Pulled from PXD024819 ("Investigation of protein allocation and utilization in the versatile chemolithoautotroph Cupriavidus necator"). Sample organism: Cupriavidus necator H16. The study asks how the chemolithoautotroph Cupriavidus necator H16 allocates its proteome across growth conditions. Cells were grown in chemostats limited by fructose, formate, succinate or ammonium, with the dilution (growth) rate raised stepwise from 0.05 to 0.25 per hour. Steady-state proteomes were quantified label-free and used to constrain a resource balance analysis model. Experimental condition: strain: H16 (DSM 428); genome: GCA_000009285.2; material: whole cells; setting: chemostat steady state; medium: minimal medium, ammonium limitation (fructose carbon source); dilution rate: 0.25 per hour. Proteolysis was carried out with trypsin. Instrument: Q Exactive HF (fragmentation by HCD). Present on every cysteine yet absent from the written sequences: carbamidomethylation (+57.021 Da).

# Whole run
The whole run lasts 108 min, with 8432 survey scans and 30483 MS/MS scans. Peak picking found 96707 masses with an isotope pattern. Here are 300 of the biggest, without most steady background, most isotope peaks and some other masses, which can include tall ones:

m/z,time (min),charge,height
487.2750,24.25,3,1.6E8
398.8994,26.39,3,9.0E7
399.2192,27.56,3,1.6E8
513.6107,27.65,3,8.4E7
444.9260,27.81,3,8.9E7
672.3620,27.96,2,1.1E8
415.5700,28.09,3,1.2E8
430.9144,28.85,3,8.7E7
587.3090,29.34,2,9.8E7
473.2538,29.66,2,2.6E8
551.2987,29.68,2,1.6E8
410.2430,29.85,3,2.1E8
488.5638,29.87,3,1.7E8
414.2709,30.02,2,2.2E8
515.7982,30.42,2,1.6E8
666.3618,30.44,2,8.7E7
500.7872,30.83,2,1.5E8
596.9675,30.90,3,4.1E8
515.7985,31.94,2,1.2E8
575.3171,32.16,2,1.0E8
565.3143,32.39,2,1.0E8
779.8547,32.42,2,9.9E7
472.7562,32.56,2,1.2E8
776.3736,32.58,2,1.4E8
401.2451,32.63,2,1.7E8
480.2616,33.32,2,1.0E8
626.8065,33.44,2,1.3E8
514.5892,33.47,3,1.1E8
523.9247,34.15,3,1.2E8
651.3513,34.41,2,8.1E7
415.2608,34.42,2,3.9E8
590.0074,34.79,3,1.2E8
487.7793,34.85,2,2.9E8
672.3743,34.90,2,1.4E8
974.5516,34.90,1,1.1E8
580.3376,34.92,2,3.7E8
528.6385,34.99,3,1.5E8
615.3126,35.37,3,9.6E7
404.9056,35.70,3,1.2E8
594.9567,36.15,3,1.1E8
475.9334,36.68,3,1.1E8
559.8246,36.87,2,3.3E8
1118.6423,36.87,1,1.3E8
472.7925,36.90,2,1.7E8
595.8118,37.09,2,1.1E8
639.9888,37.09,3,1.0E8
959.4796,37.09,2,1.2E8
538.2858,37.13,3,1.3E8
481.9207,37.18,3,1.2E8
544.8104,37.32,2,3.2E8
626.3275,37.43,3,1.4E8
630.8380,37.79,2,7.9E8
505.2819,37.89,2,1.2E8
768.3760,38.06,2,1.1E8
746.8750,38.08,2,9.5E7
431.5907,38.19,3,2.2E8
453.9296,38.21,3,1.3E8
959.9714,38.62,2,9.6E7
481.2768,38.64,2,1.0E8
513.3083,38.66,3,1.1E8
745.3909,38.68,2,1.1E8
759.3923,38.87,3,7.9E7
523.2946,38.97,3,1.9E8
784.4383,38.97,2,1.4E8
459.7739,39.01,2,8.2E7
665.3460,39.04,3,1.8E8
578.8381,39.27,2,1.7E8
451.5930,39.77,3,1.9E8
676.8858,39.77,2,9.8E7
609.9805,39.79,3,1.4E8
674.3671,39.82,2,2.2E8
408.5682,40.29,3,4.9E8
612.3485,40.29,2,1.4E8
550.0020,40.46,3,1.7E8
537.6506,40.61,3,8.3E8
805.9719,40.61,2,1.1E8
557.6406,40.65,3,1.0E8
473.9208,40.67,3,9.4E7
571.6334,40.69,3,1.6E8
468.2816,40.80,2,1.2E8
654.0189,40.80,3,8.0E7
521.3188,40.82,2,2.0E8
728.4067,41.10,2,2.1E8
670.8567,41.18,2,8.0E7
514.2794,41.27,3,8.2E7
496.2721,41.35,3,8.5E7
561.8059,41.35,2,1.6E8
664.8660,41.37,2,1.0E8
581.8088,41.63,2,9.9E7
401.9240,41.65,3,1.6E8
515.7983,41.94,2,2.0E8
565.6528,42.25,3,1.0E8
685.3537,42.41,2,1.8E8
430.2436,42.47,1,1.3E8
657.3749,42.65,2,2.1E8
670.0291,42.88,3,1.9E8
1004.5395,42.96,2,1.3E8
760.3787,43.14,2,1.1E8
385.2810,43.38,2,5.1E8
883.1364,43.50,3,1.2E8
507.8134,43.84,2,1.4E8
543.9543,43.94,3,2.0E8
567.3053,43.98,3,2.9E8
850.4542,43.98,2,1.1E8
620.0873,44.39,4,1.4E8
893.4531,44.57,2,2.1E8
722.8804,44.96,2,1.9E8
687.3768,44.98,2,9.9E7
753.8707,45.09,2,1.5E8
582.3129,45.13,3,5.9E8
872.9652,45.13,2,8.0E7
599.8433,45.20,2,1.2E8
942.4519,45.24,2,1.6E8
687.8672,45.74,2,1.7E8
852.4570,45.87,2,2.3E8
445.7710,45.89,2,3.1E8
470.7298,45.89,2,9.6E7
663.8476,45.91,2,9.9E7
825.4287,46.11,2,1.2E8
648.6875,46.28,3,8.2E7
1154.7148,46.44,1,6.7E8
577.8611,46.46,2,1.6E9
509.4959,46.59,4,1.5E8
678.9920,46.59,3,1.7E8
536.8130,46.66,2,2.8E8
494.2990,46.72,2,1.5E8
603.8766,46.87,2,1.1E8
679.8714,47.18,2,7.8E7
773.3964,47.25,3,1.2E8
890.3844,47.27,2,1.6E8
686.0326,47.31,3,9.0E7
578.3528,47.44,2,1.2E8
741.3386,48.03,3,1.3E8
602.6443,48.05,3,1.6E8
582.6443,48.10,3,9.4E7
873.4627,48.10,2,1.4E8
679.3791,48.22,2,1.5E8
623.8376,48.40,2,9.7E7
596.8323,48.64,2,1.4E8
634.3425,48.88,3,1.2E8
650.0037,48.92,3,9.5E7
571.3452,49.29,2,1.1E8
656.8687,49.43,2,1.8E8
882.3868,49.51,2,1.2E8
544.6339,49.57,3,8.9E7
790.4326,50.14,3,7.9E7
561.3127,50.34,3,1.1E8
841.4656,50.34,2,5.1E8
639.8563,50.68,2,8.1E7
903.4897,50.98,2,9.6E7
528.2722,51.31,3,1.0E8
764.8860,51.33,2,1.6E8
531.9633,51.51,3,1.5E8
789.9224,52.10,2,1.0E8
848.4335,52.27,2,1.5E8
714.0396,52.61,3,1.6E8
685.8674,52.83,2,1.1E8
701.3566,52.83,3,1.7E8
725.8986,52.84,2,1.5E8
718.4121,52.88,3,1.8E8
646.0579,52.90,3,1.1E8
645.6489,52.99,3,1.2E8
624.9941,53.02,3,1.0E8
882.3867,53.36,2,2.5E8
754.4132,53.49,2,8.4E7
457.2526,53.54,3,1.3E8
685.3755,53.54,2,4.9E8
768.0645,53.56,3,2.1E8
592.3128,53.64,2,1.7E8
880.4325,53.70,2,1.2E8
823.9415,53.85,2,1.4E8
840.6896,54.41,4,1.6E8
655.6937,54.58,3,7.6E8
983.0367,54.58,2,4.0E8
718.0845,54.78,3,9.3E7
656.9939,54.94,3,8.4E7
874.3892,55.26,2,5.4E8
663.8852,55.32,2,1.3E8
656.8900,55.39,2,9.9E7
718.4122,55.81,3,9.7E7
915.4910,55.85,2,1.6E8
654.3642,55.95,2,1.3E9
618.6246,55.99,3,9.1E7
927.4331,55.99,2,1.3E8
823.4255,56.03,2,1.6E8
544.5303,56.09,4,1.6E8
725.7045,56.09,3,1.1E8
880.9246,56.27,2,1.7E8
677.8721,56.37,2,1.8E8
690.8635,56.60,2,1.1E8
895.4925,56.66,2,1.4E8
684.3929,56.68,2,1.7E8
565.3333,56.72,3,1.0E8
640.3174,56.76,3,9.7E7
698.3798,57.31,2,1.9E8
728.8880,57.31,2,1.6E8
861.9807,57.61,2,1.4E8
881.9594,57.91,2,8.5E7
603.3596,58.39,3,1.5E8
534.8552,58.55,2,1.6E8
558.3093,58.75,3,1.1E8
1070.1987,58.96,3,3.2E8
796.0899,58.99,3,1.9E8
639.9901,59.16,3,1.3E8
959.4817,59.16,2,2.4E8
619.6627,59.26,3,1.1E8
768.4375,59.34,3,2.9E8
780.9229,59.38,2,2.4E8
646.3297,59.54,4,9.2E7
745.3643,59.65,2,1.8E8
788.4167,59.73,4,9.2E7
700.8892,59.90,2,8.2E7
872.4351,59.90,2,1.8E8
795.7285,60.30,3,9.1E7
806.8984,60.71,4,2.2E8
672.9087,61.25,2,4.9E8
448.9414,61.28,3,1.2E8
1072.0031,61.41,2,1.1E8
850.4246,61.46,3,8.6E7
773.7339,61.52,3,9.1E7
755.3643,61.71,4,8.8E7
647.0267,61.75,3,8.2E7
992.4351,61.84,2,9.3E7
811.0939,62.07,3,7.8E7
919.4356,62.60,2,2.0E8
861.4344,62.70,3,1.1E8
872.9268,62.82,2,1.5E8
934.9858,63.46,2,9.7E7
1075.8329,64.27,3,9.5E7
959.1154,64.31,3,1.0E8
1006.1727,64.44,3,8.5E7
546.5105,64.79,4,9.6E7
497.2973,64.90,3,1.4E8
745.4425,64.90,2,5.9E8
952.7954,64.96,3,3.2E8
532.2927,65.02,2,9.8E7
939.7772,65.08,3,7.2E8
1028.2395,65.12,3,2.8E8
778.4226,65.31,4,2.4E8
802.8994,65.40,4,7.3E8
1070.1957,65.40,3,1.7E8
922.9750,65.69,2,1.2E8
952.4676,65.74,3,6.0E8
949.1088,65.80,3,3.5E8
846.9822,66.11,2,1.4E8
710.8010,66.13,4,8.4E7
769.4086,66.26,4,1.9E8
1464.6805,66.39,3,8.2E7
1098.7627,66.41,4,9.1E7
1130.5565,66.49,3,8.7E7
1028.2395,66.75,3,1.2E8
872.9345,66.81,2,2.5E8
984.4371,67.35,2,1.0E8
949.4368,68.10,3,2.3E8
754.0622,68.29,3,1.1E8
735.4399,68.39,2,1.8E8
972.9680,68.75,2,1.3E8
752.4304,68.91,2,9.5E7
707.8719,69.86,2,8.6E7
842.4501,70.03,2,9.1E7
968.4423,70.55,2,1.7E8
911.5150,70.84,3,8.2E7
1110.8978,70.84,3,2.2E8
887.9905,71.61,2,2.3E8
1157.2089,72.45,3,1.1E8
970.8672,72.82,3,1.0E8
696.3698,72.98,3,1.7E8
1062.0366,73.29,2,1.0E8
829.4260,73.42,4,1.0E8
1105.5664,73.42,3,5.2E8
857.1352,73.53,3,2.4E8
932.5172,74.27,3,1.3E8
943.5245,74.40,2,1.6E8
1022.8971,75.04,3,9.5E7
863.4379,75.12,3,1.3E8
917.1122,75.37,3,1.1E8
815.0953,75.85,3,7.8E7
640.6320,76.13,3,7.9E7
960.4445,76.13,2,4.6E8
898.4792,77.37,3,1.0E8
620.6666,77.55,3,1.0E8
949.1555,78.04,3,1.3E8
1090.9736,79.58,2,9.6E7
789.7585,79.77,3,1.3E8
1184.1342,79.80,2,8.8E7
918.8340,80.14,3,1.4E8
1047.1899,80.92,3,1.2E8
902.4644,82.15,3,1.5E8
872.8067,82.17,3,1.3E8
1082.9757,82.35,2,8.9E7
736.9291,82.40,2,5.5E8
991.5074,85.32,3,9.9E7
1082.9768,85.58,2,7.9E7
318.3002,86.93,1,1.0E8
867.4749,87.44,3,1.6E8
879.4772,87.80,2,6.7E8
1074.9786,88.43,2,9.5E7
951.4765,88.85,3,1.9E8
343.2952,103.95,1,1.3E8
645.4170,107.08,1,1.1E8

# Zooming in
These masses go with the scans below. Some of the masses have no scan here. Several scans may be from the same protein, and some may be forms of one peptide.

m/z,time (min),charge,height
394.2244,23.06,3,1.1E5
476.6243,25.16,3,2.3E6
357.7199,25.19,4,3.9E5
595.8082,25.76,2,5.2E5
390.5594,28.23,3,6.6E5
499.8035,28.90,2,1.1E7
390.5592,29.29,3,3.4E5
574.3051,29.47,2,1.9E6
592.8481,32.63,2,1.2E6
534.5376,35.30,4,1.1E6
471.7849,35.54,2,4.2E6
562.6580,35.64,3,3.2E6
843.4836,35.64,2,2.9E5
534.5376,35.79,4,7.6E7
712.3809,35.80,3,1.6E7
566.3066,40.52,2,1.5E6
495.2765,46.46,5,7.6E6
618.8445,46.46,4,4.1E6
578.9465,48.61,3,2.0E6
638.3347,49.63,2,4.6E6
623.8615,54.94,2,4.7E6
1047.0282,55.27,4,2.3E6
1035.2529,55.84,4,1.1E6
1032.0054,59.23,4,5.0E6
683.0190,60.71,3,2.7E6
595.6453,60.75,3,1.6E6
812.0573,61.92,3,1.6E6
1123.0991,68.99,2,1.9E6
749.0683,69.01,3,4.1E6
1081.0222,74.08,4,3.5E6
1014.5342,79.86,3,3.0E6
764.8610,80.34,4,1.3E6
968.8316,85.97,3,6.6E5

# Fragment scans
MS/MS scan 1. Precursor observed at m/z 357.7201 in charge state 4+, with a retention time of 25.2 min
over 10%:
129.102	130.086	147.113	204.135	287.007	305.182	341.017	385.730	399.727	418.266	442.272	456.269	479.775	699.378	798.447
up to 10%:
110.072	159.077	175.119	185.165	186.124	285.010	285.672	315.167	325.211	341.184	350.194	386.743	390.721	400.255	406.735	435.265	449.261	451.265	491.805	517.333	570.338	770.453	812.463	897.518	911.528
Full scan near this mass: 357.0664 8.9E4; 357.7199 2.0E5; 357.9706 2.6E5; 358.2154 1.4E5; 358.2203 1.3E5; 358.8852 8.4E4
Sequence: IRKGDEVIVLTGK (99%)
What each peak is:
  129.102 y1-H2O
  130.086 y1-NH3
  147.113 y1
  159.077 internal TG
  186.124 y2-H2O
  204.135 y2
  285.672 b5++
  305.182 y3
  341.184 b6-H2O++
  350.194 b6++
  390.721 b7-H2O++
  399.727 b7++
  400.255 y4-H2O
  418.266 y4
  456.269 b8++
  517.333 y5
  570.338 b5
  699.378 b6
  770.453 a7
  798.447 b7
  911.528 b8

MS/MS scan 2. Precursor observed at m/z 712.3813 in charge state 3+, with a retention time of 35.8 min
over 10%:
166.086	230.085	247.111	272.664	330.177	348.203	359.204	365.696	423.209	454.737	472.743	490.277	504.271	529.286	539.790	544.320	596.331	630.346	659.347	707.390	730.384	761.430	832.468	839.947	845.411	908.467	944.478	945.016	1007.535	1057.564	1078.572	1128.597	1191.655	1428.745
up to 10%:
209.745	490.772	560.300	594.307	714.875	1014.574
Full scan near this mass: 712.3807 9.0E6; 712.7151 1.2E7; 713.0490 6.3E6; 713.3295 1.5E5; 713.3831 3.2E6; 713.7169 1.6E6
Sequence: VM[Oxidation]PLHISNVALVDAN[Deamidated]GKPSR (99%)
What each peak is:
  247.111 b2
  272.664 y5++
  330.177 y6++
  348.203 internal PLH
  359.204 y3
  365.696 y7++
  423.209 y8++
  454.737 b8++
  472.743 y9++
  504.271 b9++
  529.286 y10++
  539.790 b10++
  544.320 y5
  594.307 b5
  596.331 b11++
  630.346 y18+++
  659.347 y6
  707.390 b6
  714.875 y14++
  730.384 y7
  839.947 y16++
  845.411 y8
  908.467 b8
  944.478 y9
  945.016 y18++
  1007.535 b9
  1014.574 b10-CH4SO
  1057.564 y10
  1078.572 b10
  1128.597 y11
  1191.655 b11
  1428.745 y14

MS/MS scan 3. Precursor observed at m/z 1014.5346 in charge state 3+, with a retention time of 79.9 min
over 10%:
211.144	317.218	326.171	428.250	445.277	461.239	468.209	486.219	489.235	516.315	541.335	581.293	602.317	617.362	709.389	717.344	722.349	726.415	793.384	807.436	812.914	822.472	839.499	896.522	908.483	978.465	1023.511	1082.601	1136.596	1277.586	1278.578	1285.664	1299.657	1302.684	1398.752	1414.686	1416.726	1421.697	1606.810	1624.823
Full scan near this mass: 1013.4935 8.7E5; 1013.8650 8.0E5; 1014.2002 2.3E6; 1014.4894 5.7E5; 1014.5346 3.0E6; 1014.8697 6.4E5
Sequence: no reliable match

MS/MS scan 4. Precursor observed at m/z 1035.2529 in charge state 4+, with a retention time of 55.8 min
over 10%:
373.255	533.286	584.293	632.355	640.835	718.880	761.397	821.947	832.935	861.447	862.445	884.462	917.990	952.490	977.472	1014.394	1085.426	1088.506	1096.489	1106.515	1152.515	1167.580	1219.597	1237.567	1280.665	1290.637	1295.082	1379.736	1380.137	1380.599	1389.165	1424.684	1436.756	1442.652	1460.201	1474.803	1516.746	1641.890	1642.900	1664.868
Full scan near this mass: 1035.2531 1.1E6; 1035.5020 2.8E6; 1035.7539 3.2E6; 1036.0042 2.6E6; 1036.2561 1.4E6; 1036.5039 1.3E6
Sequence: SQITGFHLPGEIVGLDGLGEM[Oxidation]QHASDAAALEDTEVCVVR (99%)
What each peak is:
  373.255 y3
  533.286 y4
  584.293 b11++
  632.355 y5
  640.835 b12++
  718.880 b14++
  761.397 y6
  832.935 b16++
  861.447 b17++
  862.445 y7
  884.462 b8
  917.990 b18++
  977.472 y8
  1088.506 y9-H2O
  1106.515 y9
  1152.515 y21++
  1167.580 b11
  1219.597 y10
  1237.567 y23++
  1280.665 b12
  1290.637 y11
  1295.082 y24++
  1379.736 b13
  1380.137 y26++
  1389.165 b27++
  1424.684 b28++
  1436.756 b14
  1460.201 b29++
  1516.746 b30++
  1664.868 b16

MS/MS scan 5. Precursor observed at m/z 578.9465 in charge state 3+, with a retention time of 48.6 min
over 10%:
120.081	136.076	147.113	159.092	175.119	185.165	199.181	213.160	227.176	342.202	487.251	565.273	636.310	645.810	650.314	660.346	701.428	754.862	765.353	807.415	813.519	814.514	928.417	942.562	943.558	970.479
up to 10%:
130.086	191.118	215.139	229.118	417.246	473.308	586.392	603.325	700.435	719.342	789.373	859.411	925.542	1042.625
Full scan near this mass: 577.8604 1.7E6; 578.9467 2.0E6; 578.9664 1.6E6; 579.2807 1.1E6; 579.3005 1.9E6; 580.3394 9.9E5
Sequence: HGAIADAEYFGWIER (99%)
What each peak is:
  120.081 immonium F
  136.076 immonium Y
  159.092 immonium W
  175.119 y1
  417.246 y3
  565.273 b6
  603.325 y4
  636.310 b7
  660.346 y5
  765.353 b8
  807.415 y6
  928.417 b9
  970.479 y7
Another precursor seems to contribute: LVELNLQVVK [z=2] - y1 147.113, b2 213.160, b3 342.202, y4 473.308, y5 586.392, y6 700.435, y7 813.519, y8 942.562

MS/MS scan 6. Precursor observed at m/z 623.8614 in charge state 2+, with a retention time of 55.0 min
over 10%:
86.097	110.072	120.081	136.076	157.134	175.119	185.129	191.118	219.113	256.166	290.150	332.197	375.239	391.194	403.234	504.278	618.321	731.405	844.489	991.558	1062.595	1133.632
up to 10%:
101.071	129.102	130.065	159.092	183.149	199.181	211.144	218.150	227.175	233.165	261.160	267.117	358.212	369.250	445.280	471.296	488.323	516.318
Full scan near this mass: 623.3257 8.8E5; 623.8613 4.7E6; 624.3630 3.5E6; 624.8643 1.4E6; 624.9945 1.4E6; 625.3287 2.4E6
Sequence: LAAFLINLSER (99%)
What each peak is:
  86.097 immonium L/I
  120.081 immonium F
  157.134 a2
  175.119 y1
  185.129 b2
  191.118 internal AF-CO
  199.181 internal LI-CO
  219.113 internal AF
  227.175 internal LI
  233.165 internal FL-CO
  256.166 b3
  261.160 internal FL
  290.150 internal AAF
  332.197 internal AFL
  375.239 a4
  391.194 y3
  403.234 b4
  445.280 internal AFLI
  488.323 a5
  504.278 y4
  516.318 b5
  618.321 y5
  731.405 y6
  844.489 y7
  991.558 y8
  1062.595 y9
  1133.632 y10

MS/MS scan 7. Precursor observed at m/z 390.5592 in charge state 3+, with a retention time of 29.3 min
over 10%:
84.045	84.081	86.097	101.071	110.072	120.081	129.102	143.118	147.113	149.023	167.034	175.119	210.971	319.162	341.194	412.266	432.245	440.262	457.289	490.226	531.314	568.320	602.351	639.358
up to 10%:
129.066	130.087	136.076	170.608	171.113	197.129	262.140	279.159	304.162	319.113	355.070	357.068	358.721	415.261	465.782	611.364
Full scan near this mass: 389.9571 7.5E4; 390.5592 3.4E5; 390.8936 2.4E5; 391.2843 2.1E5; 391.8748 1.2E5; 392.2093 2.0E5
Sequence: [Delta:H(2)C(2)]-RGTVQAVLGDK (75%); alternatively something else (25%)
What each peak is:
  84.045 immonium Q-NH3
  84.081 immonium K-NH3
  86.097 immonium L/I
  101.071 immonium Q
  129.102 y1-H2O
  130.087 y1-NH3
  147.113 y1
  262.140 y2
  319.162 y3
  341.194 b3
  412.266 a4
  432.245 y4
  440.262 b4
  531.314 y5
  568.320 b5
  602.351 y6
  611.364 a6
  639.358 b6

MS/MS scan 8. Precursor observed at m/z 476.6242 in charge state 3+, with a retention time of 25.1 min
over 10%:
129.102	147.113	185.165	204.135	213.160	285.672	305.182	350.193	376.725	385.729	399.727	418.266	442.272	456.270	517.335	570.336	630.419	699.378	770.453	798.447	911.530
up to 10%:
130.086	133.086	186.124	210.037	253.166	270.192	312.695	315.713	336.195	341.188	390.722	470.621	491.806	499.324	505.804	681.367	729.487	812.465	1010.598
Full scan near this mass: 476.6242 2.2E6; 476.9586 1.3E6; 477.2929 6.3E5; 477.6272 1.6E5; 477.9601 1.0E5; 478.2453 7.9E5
Same neutral mass as scan 1, at another charge and at about the same time. The peaks in common include scan 1's b7++, b8, b8++, y1, y2, y3, y4 and y5.
Sequence: IRKGDEVIVLTGK (99%)
What each peak is:
  129.102 y1-H2O
  130.086 y1-NH3
  147.113 y1
  185.165 internal VI-CO
  186.124 y2-H2O
  204.135 y2
  213.160 internal VI
  253.166 b2-NH3
  270.192 b2
  285.672 b5++
  305.182 y3
  315.713 y6++
  341.188 b6-H2O++
  350.193 b6++
  390.722 b7-H2O++
  399.727 b7++
  418.266 y4
  456.270 b8++
  470.621 p-H2O+++
  499.324 y5-H2O
  505.804 b9++
  517.335 y5
  570.336 b5
  630.419 y6
  681.367 b6-H2O
  699.378 b6
  729.487 y7
  770.453 a7
  798.447 b7
  911.530 b8
  1010.598 b9

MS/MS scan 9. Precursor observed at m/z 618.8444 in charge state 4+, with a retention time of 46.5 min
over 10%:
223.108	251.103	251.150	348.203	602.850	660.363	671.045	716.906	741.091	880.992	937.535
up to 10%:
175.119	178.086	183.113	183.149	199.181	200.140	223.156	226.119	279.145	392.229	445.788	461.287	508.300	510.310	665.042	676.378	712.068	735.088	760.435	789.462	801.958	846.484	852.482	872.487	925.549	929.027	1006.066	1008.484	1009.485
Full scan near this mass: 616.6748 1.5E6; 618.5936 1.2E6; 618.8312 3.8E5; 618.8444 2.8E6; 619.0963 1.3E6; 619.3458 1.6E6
Sequence: SYPIHIGTGLLDNAELLRPHVR via the M+1 peak (99%)
What each peak is:
  175.119 y1
  223.108 a2
  223.156 internal IH-CO
  251.103 b2
  251.150 internal IH
  348.203 internal PIH
  445.788 y7++
  461.287 internal PIHI
  508.300 y4
  510.310 y8++
  602.850 y10++
  660.363 y11++
  671.045 y18+++
  716.906 y12++
  741.091 y20+++
  801.958 y14++
  852.482 y15++
  872.487 y16-NH3++
  880.992 y16++
  929.027 y17-NH3++
  937.535 y17++
  1006.066 y18++

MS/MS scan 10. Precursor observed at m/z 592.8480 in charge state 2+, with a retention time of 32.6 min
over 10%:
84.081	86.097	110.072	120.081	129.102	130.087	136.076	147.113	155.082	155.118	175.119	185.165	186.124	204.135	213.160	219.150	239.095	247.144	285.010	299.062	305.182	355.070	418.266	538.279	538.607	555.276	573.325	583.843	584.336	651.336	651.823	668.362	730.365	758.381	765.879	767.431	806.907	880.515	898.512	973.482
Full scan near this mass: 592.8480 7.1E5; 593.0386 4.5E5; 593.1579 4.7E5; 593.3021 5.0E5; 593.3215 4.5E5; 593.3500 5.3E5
Sequence: [Delta:H(2)C(2)]-KGDEVIVLTGK (45%); alternatively something else (55%)
What each peak is:
  84.081 immonium K-NH3
  86.097 immonium L/I
  129.102 y1-H2O
  130.087 y1-NH3
  147.113 y1
  155.118 b1
  186.124 y2-H2O
  204.135 y2
  305.182 y3
  418.266 y4
  555.276 b5
  583.843 p-H2O++
  584.336 p-NH3++
  651.336 b6-NH3
  668.362 b6
  767.431 b7
  880.515 b8

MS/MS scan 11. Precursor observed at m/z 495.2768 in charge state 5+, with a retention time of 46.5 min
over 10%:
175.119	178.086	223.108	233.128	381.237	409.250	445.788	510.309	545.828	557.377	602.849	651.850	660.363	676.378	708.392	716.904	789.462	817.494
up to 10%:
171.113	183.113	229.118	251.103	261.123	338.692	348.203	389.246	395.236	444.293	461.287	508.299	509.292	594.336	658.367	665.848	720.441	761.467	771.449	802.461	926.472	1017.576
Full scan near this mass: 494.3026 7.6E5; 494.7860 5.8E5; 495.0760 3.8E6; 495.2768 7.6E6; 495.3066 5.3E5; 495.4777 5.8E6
Sequence: SYPIHIGTGLLDNAELLRPHVR via the M+1 peak (99%)
What each peak is:
  171.113 internal IG
  175.119 y1
  223.108 a2
  229.118 internal LD
  233.128 internal YP-CO
  251.103 b2
  261.123 internal YP
  348.203 internal PIH
  389.246 y6++
  445.788 y7++
  461.287 internal PIHI
  508.299 y4
  510.309 y8++
  545.828 y9++
  594.336 y10-NH3++
  602.849 y10++
  651.850 y11-NH3++
  660.363 y11++
  708.392 y12-NH3++
  716.904 y12++
  926.472 b9

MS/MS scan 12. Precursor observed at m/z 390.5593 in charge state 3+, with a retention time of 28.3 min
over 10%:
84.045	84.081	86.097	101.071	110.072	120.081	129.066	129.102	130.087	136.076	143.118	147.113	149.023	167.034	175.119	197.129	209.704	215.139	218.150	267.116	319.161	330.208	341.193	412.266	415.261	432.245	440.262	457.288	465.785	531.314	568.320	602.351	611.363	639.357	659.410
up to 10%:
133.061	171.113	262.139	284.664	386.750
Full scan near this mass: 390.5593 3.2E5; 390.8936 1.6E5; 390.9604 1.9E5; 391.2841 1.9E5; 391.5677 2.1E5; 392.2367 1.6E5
Sequence: [Delta:H(2)C(2)]-RGTVQAVLGDK (70%); alternatively something else (30%)
What each peak is:
  84.045 immonium Q-NH3
  84.081 immonium K-NH3
  86.097 immonium L/I
  101.071 immonium Q
  129.102 y1-H2O
  130.087 y1-NH3
  147.113 y1
  262.139 y2
  284.664 b5++
  319.161 y3
  341.193 b3
  412.266 a4
  432.245 y4
  440.262 b4
  531.314 y5
  568.320 b5
  602.351 y6
  611.363 a6
  639.357 b6

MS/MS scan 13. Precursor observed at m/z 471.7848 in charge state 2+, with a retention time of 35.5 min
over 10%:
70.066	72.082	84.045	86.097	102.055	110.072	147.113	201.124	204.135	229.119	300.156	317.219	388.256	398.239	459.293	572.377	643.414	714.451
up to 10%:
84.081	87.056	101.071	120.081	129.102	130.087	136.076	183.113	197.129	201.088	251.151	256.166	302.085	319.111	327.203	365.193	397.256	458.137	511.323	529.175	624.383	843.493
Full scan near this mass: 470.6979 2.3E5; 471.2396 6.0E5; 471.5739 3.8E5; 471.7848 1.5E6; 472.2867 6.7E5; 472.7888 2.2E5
Sequence: VEAALAALGK (99%)
What each peak is:
  72.082 immonium V
  84.045 immonium E-H2O
  84.081 immonium K-NH3
  86.097 immonium L/I
  102.055 immonium E
  129.102 y1-H2O
  130.087 y1-NH3
  147.113 y1
  201.088 internal EA
  201.124 a2
  204.135 y2
  229.119 b2
  256.166 internal AAL
  300.156 b3
  317.219 y3
  327.203 internal AALA
  388.256 y4
  459.293 y5
  572.377 y6
  643.414 y7
  714.451 y8
  843.493 y9

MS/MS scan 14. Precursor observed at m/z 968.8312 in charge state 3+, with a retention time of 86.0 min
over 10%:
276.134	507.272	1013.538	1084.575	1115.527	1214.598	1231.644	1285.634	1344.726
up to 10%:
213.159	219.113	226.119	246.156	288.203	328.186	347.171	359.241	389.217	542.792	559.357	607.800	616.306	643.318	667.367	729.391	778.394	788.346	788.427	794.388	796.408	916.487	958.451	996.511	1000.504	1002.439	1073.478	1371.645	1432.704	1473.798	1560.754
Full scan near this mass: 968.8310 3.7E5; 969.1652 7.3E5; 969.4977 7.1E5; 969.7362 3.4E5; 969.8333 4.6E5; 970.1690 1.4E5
Sequence: VIDPIEEGFDVAFQIFAPQNDSLIAR (99%)
What each peak is:
  213.159 b2
  219.113 internal AF
  226.119 internal PQ
  246.156 y2
  276.134 internal FQ
  328.186 b3
  347.171 internal AFQ
  359.241 y3
  389.217 internal FQI
  507.272 y9++
  542.792 y10++
  559.357 y5
  667.367 b6
  778.394 b7-H2O
  788.427 y7
  796.408 b7
  916.487 y8
  996.511 y9-NH3
  1000.504 b9
  1013.538 y9
  1084.575 y10
  1115.527 b10
  1214.598 b11
  1231.644 y11
  1285.634 b12
  1344.726 y12
  1432.704 b13
  1560.754 b14

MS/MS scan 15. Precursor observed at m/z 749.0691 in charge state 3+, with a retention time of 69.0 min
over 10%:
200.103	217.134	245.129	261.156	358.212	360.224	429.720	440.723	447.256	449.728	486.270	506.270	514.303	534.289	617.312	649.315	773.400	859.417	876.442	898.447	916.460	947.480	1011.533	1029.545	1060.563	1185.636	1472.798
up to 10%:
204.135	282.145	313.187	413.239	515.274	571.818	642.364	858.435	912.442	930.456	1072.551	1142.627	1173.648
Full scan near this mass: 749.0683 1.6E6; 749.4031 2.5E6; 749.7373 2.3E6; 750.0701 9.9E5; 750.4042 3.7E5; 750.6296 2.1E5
Sequence: GVPFIQMPTTLLAQVDSSVGGK (99%)
What each peak is:
  200.103 internal AQ
  204.135 y2
  217.134 internal PF-CO
  245.129 internal PF
  261.156 y3
  313.187 internal LAQ
  358.212 internal PFI
  360.224 y4
  413.239 internal PTTL
  429.720 y9-H2O++
  447.256 y5
  486.270 internal PFIQ
  514.303 b5
  534.289 y6
  617.312 internal PFIQM
  642.364 b6
  649.315 y7
  773.400 b7
  858.435 y9-H2O
  859.417 y9-NH3
  876.442 y9
  930.456 y10-NH3
  947.480 y10
  1060.563 y11
  1072.551 b10
  1173.648 y12
  1185.636 b11
  1472.798 y15

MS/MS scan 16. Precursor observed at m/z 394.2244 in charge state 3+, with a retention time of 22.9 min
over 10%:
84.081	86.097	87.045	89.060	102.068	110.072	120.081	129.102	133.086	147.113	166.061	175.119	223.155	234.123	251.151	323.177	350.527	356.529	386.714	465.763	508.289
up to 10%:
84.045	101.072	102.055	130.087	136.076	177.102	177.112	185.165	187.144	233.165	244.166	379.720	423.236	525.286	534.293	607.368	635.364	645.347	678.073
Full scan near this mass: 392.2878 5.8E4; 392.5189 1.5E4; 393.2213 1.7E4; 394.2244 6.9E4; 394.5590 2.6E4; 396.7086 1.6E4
Sequence: LHTALHGYLR (99%)
What each peak is:
  86.097 immonium L/I
  110.072 immonium H
  136.076 immonium Y
  175.119 y1
  223.155 a2
  251.151 b2
  323.177 y5++
  356.529 y9+++
  379.720 y6++
  423.236 b4
  465.763 y8++
  508.289 y4
  525.286 y9-H2O++
  534.293 y9++
  645.347 y5

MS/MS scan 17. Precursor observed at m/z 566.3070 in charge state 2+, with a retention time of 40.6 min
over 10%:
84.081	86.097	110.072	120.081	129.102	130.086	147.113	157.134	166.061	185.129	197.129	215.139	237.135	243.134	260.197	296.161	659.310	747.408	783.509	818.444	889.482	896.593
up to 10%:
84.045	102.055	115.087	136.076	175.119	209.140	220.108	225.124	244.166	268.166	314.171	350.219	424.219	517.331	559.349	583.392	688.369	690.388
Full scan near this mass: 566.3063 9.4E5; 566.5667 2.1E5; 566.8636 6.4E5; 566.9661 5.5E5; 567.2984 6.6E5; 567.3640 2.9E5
Sequence: ELAAGMAEVIK (99%)
What each peak is:
  84.045 immonium E-H2O
  84.081 immonium K-NH3
  86.097 immonium L/I
  102.055 a1
  129.102 y1-H2O
  130.086 y1-NH3
  147.113 y1
  157.134 internal LA-CO
  185.129 internal LA
  215.139 a2
  225.124 b2-H2O
  243.134 b2
  260.197 y2
  296.161 b3-H2O
  314.171 b3
  424.219 b5-H2O
  559.349 y5
  690.388 y6
  747.408 y7
  818.444 y8
  889.482 y9

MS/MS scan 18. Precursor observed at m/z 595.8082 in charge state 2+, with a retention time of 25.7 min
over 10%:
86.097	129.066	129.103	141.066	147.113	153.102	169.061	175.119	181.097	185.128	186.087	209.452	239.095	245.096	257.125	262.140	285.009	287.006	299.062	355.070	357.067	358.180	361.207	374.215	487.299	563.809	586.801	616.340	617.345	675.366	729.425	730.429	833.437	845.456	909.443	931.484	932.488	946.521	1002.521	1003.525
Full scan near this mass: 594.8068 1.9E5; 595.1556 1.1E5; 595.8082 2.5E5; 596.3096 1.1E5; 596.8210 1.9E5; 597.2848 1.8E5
Sequence: PM[Oxidation]LGTTGGVVDK (99%)
What each peak is:
  86.097 immonium L/I
  129.103 y1-H2O
  147.113 y1
  181.097 b2-CH4SO
  245.096 b2
  262.140 y2
  358.180 b3
  361.207 y3
  563.809 p-CH4SO++
  586.801 p-H2O++
  675.366 y7
  833.437 y9
  946.521 y10

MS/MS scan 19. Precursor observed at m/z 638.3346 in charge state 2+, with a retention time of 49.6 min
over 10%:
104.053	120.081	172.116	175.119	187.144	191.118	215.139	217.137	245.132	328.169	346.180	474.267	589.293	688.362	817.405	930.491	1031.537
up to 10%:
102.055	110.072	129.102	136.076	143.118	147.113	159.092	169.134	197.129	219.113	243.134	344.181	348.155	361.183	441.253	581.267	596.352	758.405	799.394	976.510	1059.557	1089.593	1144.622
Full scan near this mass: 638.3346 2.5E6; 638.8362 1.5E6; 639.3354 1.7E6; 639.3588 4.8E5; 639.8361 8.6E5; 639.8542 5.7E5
Sequence: MITLEVDLGER (99%)
What each peak is:
  102.055 immonium E
  104.053 immonium M
  175.119 y1
  187.144 internal IT-CO
  197.129 internal IT-H2O
  215.139 internal IT
  217.137 a2
  243.134 internal LE
  245.132 b2
  328.169 b3-H2O
  344.181 internal TLE
  346.180 b3
  361.183 y3
  441.253 b4-H2O
  474.267 y4
  589.293 y5
  688.362 y6
  799.394 y7-H2O
  817.405 y7
  930.491 y8
  1031.537 y9
  1144.622 y10

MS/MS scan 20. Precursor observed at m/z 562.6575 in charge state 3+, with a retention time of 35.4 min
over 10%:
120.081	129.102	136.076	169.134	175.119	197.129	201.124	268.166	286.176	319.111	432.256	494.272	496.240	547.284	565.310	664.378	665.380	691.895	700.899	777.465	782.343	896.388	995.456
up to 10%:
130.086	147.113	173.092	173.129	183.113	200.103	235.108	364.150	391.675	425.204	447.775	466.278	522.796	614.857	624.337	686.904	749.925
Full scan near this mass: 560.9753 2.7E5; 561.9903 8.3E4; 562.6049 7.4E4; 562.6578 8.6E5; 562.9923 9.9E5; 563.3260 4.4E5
Sequence: ATLAHAVLKPPTEAPVA (99%)
What each peak is:
  173.092 b2
  268.166 b3-H2O
  286.176 b3
  425.204 internal PPTE
  466.278 a5
  494.272 b5
  496.240 internal PPTEA
  565.310 b6
  664.378 b7
  665.380 b13++
  691.895 b14-H2O++
  700.899 b14++
  777.465 b8

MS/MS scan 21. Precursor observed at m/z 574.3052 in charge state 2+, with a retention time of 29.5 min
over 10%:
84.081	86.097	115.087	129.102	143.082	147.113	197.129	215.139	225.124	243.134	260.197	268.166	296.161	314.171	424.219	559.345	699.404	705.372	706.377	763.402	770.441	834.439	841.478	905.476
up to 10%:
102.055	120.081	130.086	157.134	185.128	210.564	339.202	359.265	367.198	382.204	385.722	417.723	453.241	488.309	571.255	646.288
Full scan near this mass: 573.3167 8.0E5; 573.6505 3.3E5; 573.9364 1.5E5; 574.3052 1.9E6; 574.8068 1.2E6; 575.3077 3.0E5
Against scan 17, the neutral mass is about 16.00 Da heavier. The peaks in common include that scan's b2, b3, y1, y2 and y5. Shifted by that mass: that scan's y6 to 706.377, y7 to 763.402, y8 to 834.439, y9 to 905.476.
Sequence: ELAAGM[Oxidation]AEVIK (99%)
What each peak is:
  84.081 immonium K-NH3
  86.097 immonium L/I
  102.055 a1
  115.087 internal AA-CO
  129.102 y1-H2O
  130.086 y1-NH3
  143.082 internal AA
  147.113 y1
  157.134 internal LA-CO
  185.128 internal LA
  215.139 a2
  225.124 b2-H2O
  243.134 b2
  260.197 y2
  296.161 b3-H2O
  314.171 b3
  359.265 y3
  367.198 b4-H2O
  382.204 y7++
  385.722 y8-CH4SO++
  417.723 y8++
  424.219 b5-H2O
  453.241 y9++
  488.309 y4
  559.345 y5
  571.255 b6-H2O
  699.404 y7-CH4SO
  706.377 y6
  763.402 y7
  770.441 y8-CH4SO
  834.439 y8
  841.478 y9-CH4SO
  905.476 y9

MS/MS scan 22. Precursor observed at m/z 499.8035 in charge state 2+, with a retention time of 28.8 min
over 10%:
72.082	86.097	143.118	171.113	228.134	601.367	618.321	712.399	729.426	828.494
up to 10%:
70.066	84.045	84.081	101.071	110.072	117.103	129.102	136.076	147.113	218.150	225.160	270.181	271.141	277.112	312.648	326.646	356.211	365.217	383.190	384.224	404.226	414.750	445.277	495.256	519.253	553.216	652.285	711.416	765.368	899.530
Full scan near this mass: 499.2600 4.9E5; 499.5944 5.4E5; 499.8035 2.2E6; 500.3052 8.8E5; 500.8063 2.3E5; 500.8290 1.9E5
Sequence: VAVQGVNIAK (99%)
What each peak is:
  72.082 immonium V
  84.045 immonium Q-NH3
  84.081 immonium K-NH3
  86.097 immonium L/I
  101.071 immonium Q
  129.102 y1-H2O
  143.118 a2
  147.113 y1
  171.113 b2
  218.150 y2
  228.134 internal VQ
  270.181 b3
  271.141 internal GVN
  365.217 y7++
  384.224 internal VQGV
  414.750 y8++
  445.277 y4
  601.367 y6
  712.399 y7-NH3
  729.426 y7
  828.494 y8
  899.530 y9
Another precursor seems to contribute: HYHDVLIVDTAGR [z=3] - y4 404.226, y5 519.253, b4 553.216, y6 618.321, b5 652.285, b6 765.368

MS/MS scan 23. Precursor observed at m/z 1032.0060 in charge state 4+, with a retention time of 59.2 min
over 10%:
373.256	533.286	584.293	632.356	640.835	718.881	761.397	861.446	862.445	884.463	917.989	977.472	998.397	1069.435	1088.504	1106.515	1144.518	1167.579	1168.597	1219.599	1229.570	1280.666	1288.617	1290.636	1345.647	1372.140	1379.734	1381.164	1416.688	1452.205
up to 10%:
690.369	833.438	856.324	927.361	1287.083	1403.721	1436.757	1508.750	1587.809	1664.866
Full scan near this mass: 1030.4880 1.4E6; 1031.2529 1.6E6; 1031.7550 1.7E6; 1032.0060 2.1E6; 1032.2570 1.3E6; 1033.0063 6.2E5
Sequence: SQITGFHLPGEIVGLDGLGEMQHASDAAALEDTEVCVVR via the M+3 peak (99%)
What each peak is:
  373.256 y3
  533.286 y4
  584.293 b11++
  632.356 y5
  640.835 b12++
  690.369 b13++
  718.881 b14++
  761.397 y6
  861.446 b17++
  862.445 y7
  884.463 b8
  917.989 b18++
  977.472 y8
  1088.504 y9-H2O
  1106.515 y9
  1144.518 y21++
  1167.579 b11
  1219.599 y10
  1229.570 y23++
  1280.666 b12
  1287.083 y24++
  1290.636 y11
  1345.647 b26++
  1372.140 y26++
  1379.734 b13
  1381.164 b27++
  1416.688 b28++
  1436.757 b14
  1452.205 b29++
  1508.750 b30++
  1664.866 b16

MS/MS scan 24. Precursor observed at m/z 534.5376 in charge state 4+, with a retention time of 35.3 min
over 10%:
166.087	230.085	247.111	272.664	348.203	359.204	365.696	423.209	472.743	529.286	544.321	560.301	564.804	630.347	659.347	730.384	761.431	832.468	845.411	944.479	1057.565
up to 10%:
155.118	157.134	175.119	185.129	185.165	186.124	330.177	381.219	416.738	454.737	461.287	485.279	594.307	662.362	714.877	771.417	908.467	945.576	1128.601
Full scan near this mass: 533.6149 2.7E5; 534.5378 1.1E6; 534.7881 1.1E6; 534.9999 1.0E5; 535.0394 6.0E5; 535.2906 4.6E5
The same neutral mass as scan 2, in a different charge state and at about the same time. The peaks in common include that scan's y8++, y9, y9++, y10, y10++, y11, y14++ and y18+++.
Sequence: VM[Oxidation]PLHISNVALVDAN[Deamidated]GKPSR (99%)
What each peak is:
  157.134 internal AL-CO
  175.119 y1
  185.129 internal AL
  186.124 internal GK
  247.111 b2
  272.664 y5++
  330.177 y6++
  348.203 internal PLH
  359.204 y3
  365.696 y7++
  423.209 y8++
  454.737 b8++
  461.287 internal PLHI
  472.743 y9++
  529.286 y10++
  544.321 y5
  560.301 y16+++
  564.804 y11++
  594.307 b5
  630.347 y18+++
  659.347 y6
  662.362 internal PLHISN
  714.877 y14++
  730.384 y7
  771.417 y15++
  845.411 y8
  908.467 b8
  944.479 y9
  1057.565 y10
  1128.601 y11

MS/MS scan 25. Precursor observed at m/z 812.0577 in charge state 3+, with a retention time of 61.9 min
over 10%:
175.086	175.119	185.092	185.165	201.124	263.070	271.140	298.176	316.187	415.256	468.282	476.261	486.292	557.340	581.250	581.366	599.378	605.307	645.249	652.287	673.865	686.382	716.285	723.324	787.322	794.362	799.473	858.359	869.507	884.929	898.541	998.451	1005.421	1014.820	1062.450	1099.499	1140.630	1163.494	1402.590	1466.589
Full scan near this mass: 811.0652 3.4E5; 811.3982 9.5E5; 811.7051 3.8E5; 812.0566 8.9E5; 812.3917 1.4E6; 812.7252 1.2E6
Sequence: TTLVALGGGVVGDMTGFAAACYM[Oxidation]R (99%)
What each peak is:
  175.119 y1
  185.092 b2-H2O
  271.140 internal GGGV
  298.176 b3-H2O
  316.187 b3
  415.256 b4
  468.282 b5-H2O
  486.292 b5
  581.250 y4-CH4SO
  581.366 b6-H2O
  599.378 b6
  645.249 y4
  652.287 y5-CH4SO
  716.285 y5
  723.324 y6-CH4SO
  787.322 y6
  794.362 y7-CH4SO
  858.359 y7
  869.507 b10
  998.451 y9-CH4SO
  1005.421 y8
  1062.450 y9
  1099.499 y10-CH4SO
  1140.630 b13
  1163.494 y10
  1402.590 y13-CH4SO
  1466.589 y13

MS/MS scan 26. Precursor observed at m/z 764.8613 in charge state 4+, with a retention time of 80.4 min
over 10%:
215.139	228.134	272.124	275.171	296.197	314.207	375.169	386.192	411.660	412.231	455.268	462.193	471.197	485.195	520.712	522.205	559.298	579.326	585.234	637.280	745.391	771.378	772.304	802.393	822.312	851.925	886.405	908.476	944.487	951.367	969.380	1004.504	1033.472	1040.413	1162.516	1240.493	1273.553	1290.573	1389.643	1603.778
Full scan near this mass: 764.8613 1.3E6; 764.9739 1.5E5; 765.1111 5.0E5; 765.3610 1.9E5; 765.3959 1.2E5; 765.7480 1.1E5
Sequence: no confident match

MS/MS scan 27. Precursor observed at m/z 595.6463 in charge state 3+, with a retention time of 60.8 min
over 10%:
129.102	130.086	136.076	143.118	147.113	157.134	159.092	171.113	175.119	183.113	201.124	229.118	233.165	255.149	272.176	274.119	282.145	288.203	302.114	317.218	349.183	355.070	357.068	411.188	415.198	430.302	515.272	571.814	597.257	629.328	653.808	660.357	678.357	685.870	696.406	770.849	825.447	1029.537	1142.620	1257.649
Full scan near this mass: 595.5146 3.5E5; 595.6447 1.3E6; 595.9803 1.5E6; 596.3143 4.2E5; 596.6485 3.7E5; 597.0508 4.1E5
Sequence: LDWIDLGFEHEIGIK (99%)
What each peak is:
  129.102 y1-H2O
  130.086 y1-NH3
  143.118 internal LG-CO
  147.113 y1
  159.092 immonium W
  171.113 internal LG
  201.124 a2
  229.118 b2
  274.119 internal DW-CO
  302.114 internal DW
  317.218 y3
  415.198 b3
  430.302 y4
  515.272 y9++
  571.814 y10++
  629.328 y11++
  685.870 y12++
  696.406 y6
  825.447 y7
  1029.537 y9
  1142.620 y10
  1257.649 y11

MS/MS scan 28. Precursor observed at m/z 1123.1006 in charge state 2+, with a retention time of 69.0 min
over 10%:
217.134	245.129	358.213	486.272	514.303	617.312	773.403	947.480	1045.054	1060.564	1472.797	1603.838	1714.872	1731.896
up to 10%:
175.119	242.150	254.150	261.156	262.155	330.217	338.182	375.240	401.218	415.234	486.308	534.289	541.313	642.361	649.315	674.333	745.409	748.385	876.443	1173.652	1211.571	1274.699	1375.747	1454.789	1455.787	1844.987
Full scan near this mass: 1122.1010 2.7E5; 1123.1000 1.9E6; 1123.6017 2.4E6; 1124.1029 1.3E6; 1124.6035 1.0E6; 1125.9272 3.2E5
Same neutral mass as scan 15, at another charge and at about the same time. Recurring here: that scan's y3, y6, y7, y9, y10, y11, y12 and y15.
Sequence: GVPFIQMPTTLLAQVDSSVGGK (99%)
What each peak is:
  217.134 internal PF-CO
  242.150 internal IQ
  245.129 internal PF
  254.150 b3
  261.156 y3
  358.213 internal PFI
  401.218 b4
  486.272 internal PFIQ
  486.308 a5
  514.303 b5
  534.289 y6
  617.312 internal PFIQM
  642.361 b6
  649.315 y7
  745.409 a7
  748.385 y8
  773.403 b7
  876.443 y9
  947.480 y10
  1045.054 y20++
  1060.564 y11
  1173.652 y12
  1274.699 y13
  1375.747 y14
  1454.789 y15-H2O
  1455.787 y15-H2O 13C
  1472.797 y15
  1603.838 y16
  1714.872 y17-NH3
  1731.896 y17
  1844.987 y18

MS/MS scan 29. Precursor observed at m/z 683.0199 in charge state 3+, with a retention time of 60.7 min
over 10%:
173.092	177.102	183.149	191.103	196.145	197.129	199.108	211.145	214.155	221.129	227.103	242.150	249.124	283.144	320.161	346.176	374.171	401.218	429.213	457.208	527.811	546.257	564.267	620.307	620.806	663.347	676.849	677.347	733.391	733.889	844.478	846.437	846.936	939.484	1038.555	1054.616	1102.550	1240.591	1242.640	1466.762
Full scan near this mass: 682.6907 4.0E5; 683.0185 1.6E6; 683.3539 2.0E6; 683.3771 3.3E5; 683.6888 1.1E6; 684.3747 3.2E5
Sequence: QLGFVYQFHHLLPEFTA (90%)
What each peak is:
  173.092 y2-H2O
  183.149 internal LP-CO
  191.103 y2
  199.108 internal PE-CO
  211.145 internal LP
  214.155 a2
  221.129 internal FT-CO
  227.103 internal PE
  242.150 b2
  249.124 internal FT
  320.161 y3-H2O
  374.171 internal PEF
  429.213 b4-NH3
  546.257 y5-H2O
  564.267 y5
  620.307 b10-H2O++
  620.806 b10-NH3++
  676.849 b11-H2O++
  677.347 y6
  733.391 b12-H2O++
  733.889 b12-NH3++
  846.437 b14-H2O++
  846.936 b14-NH3++
  1102.550 b9-H2O
  1240.591 b10-NH3
  1466.762 b12-NH3

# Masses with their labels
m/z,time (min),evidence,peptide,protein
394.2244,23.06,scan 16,LHTALHGYLR,PHG147
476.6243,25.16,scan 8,IRKGDEVIVLTGK,rplX
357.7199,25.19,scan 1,IRKGDEVIVLTGK,rplX
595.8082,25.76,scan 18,PM[Oxidation]LGTTGGVVDK,rplX
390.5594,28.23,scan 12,[Delta:H(2)C(2)]-RGTVQAVLGDK (uncertain),"rplX, if the peptide is right"
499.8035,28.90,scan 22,VAVQGVNIAK,rplX
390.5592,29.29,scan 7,[Delta:H(2)C(2)]-RGTVQAVLGDK (uncertain),"rplX, if the peptide is right"
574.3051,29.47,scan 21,ELAAGM[Oxidation]AEVIK,aroB
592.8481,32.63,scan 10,[Delta:H(2)C(2)]-KGDEVIVLTGK (only a guess),"rplX, if the peptide is right"
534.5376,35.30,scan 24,VM[Oxidation]PLHISNVALVDAN[Deamidated]GKPSR,rplX
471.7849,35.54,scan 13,VEAALAALGK,aroB
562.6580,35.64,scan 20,ATLAHAVLKPPTEAPVA,aroB
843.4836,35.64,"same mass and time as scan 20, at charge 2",ATLAHAVLKPPTEAPVA,aroB
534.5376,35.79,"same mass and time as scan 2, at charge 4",VM[Oxidation]PLHISNVALVDAN[Deamidated]GKPSR,rplX
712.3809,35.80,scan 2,VM[Oxidation]PLHISNVALVDAN[Deamidated]GKPSR,rplX
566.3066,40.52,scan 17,ELAAGMAEVIK,aroB
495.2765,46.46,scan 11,SYPIHIGTGLLDNAELLRPHVR via the M+1 peak,aroB
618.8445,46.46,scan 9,SYPIHIGTGLLDNAELLRPHVR via the M+1 peak,aroB
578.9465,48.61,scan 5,HGAIADAEYFGWIER,aroB
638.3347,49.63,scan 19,MITLEVDLGER,aroB
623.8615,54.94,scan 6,LAAFLINLSER,fnr3
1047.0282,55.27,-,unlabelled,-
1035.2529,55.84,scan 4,SQITGFHLPGEIVGLDGLGEM[Oxidation]QHASDAAALEDTEVCVVR,fnr3
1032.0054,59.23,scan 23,SQITGFHLPGEIVGLDGLGEMQHASDAAALEDTEVCVVR via the M+3 peak,fnr3
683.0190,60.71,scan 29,QLGFVYQFHHLLPEFTA,lolD
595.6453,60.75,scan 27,LDWIDLGFEHEIGIK,PHG147
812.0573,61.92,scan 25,TTLVALGGGVVGDMTGFAAACYM[Oxidation]R,aroB
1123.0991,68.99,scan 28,GVPFIQMPTTLLAQVDSSVGGK,aroB
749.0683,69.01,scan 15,GVPFIQMPTTLLAQVDSSVGGK,aroB
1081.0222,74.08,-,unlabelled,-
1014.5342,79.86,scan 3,unlabelled,-
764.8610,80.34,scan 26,unlabelled,-
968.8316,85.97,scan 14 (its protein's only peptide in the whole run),VIDPIEEGFDVAFQIFAPQNDSLIAR,LysR family transcriptional regulator (Q0JZV6) (rests on one peptide)

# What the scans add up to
- Scans 1, 2, 8, 18, 22 and 24: 4 peptides of Large ribosomal subunit protein uL24 (rplX, Q0K630). These scans cover residues 4-16, 32-41 and 48-79 of its 102 residues. Scans 7, 10 and 12 may belong here too.
- Scans 4, 6 and 23: 2 peptides of Fumarate/nitrate reduction transcriptional regulator Fnr (fnr3, Q0K9B3). These scans cover residues 81-119 and 164-174 of its 241 residues.
- Scans 5, 9, 11, 13, 15, 17, 19, 20, 21, 25 and 28: 8 peptides of 3-dehydroquinate synthase (aroB, Q0K669). These scans cover residues 1-33, 53-62, 97-142, 177-202 and 352-368 of its 368 residues.
- Scans 16 and 27: 2 peptides of DUF3644 domain-containing protein (PHG147, Q7WXI7). These scans cover residues 32-46 and 148-157 of its 252 residues.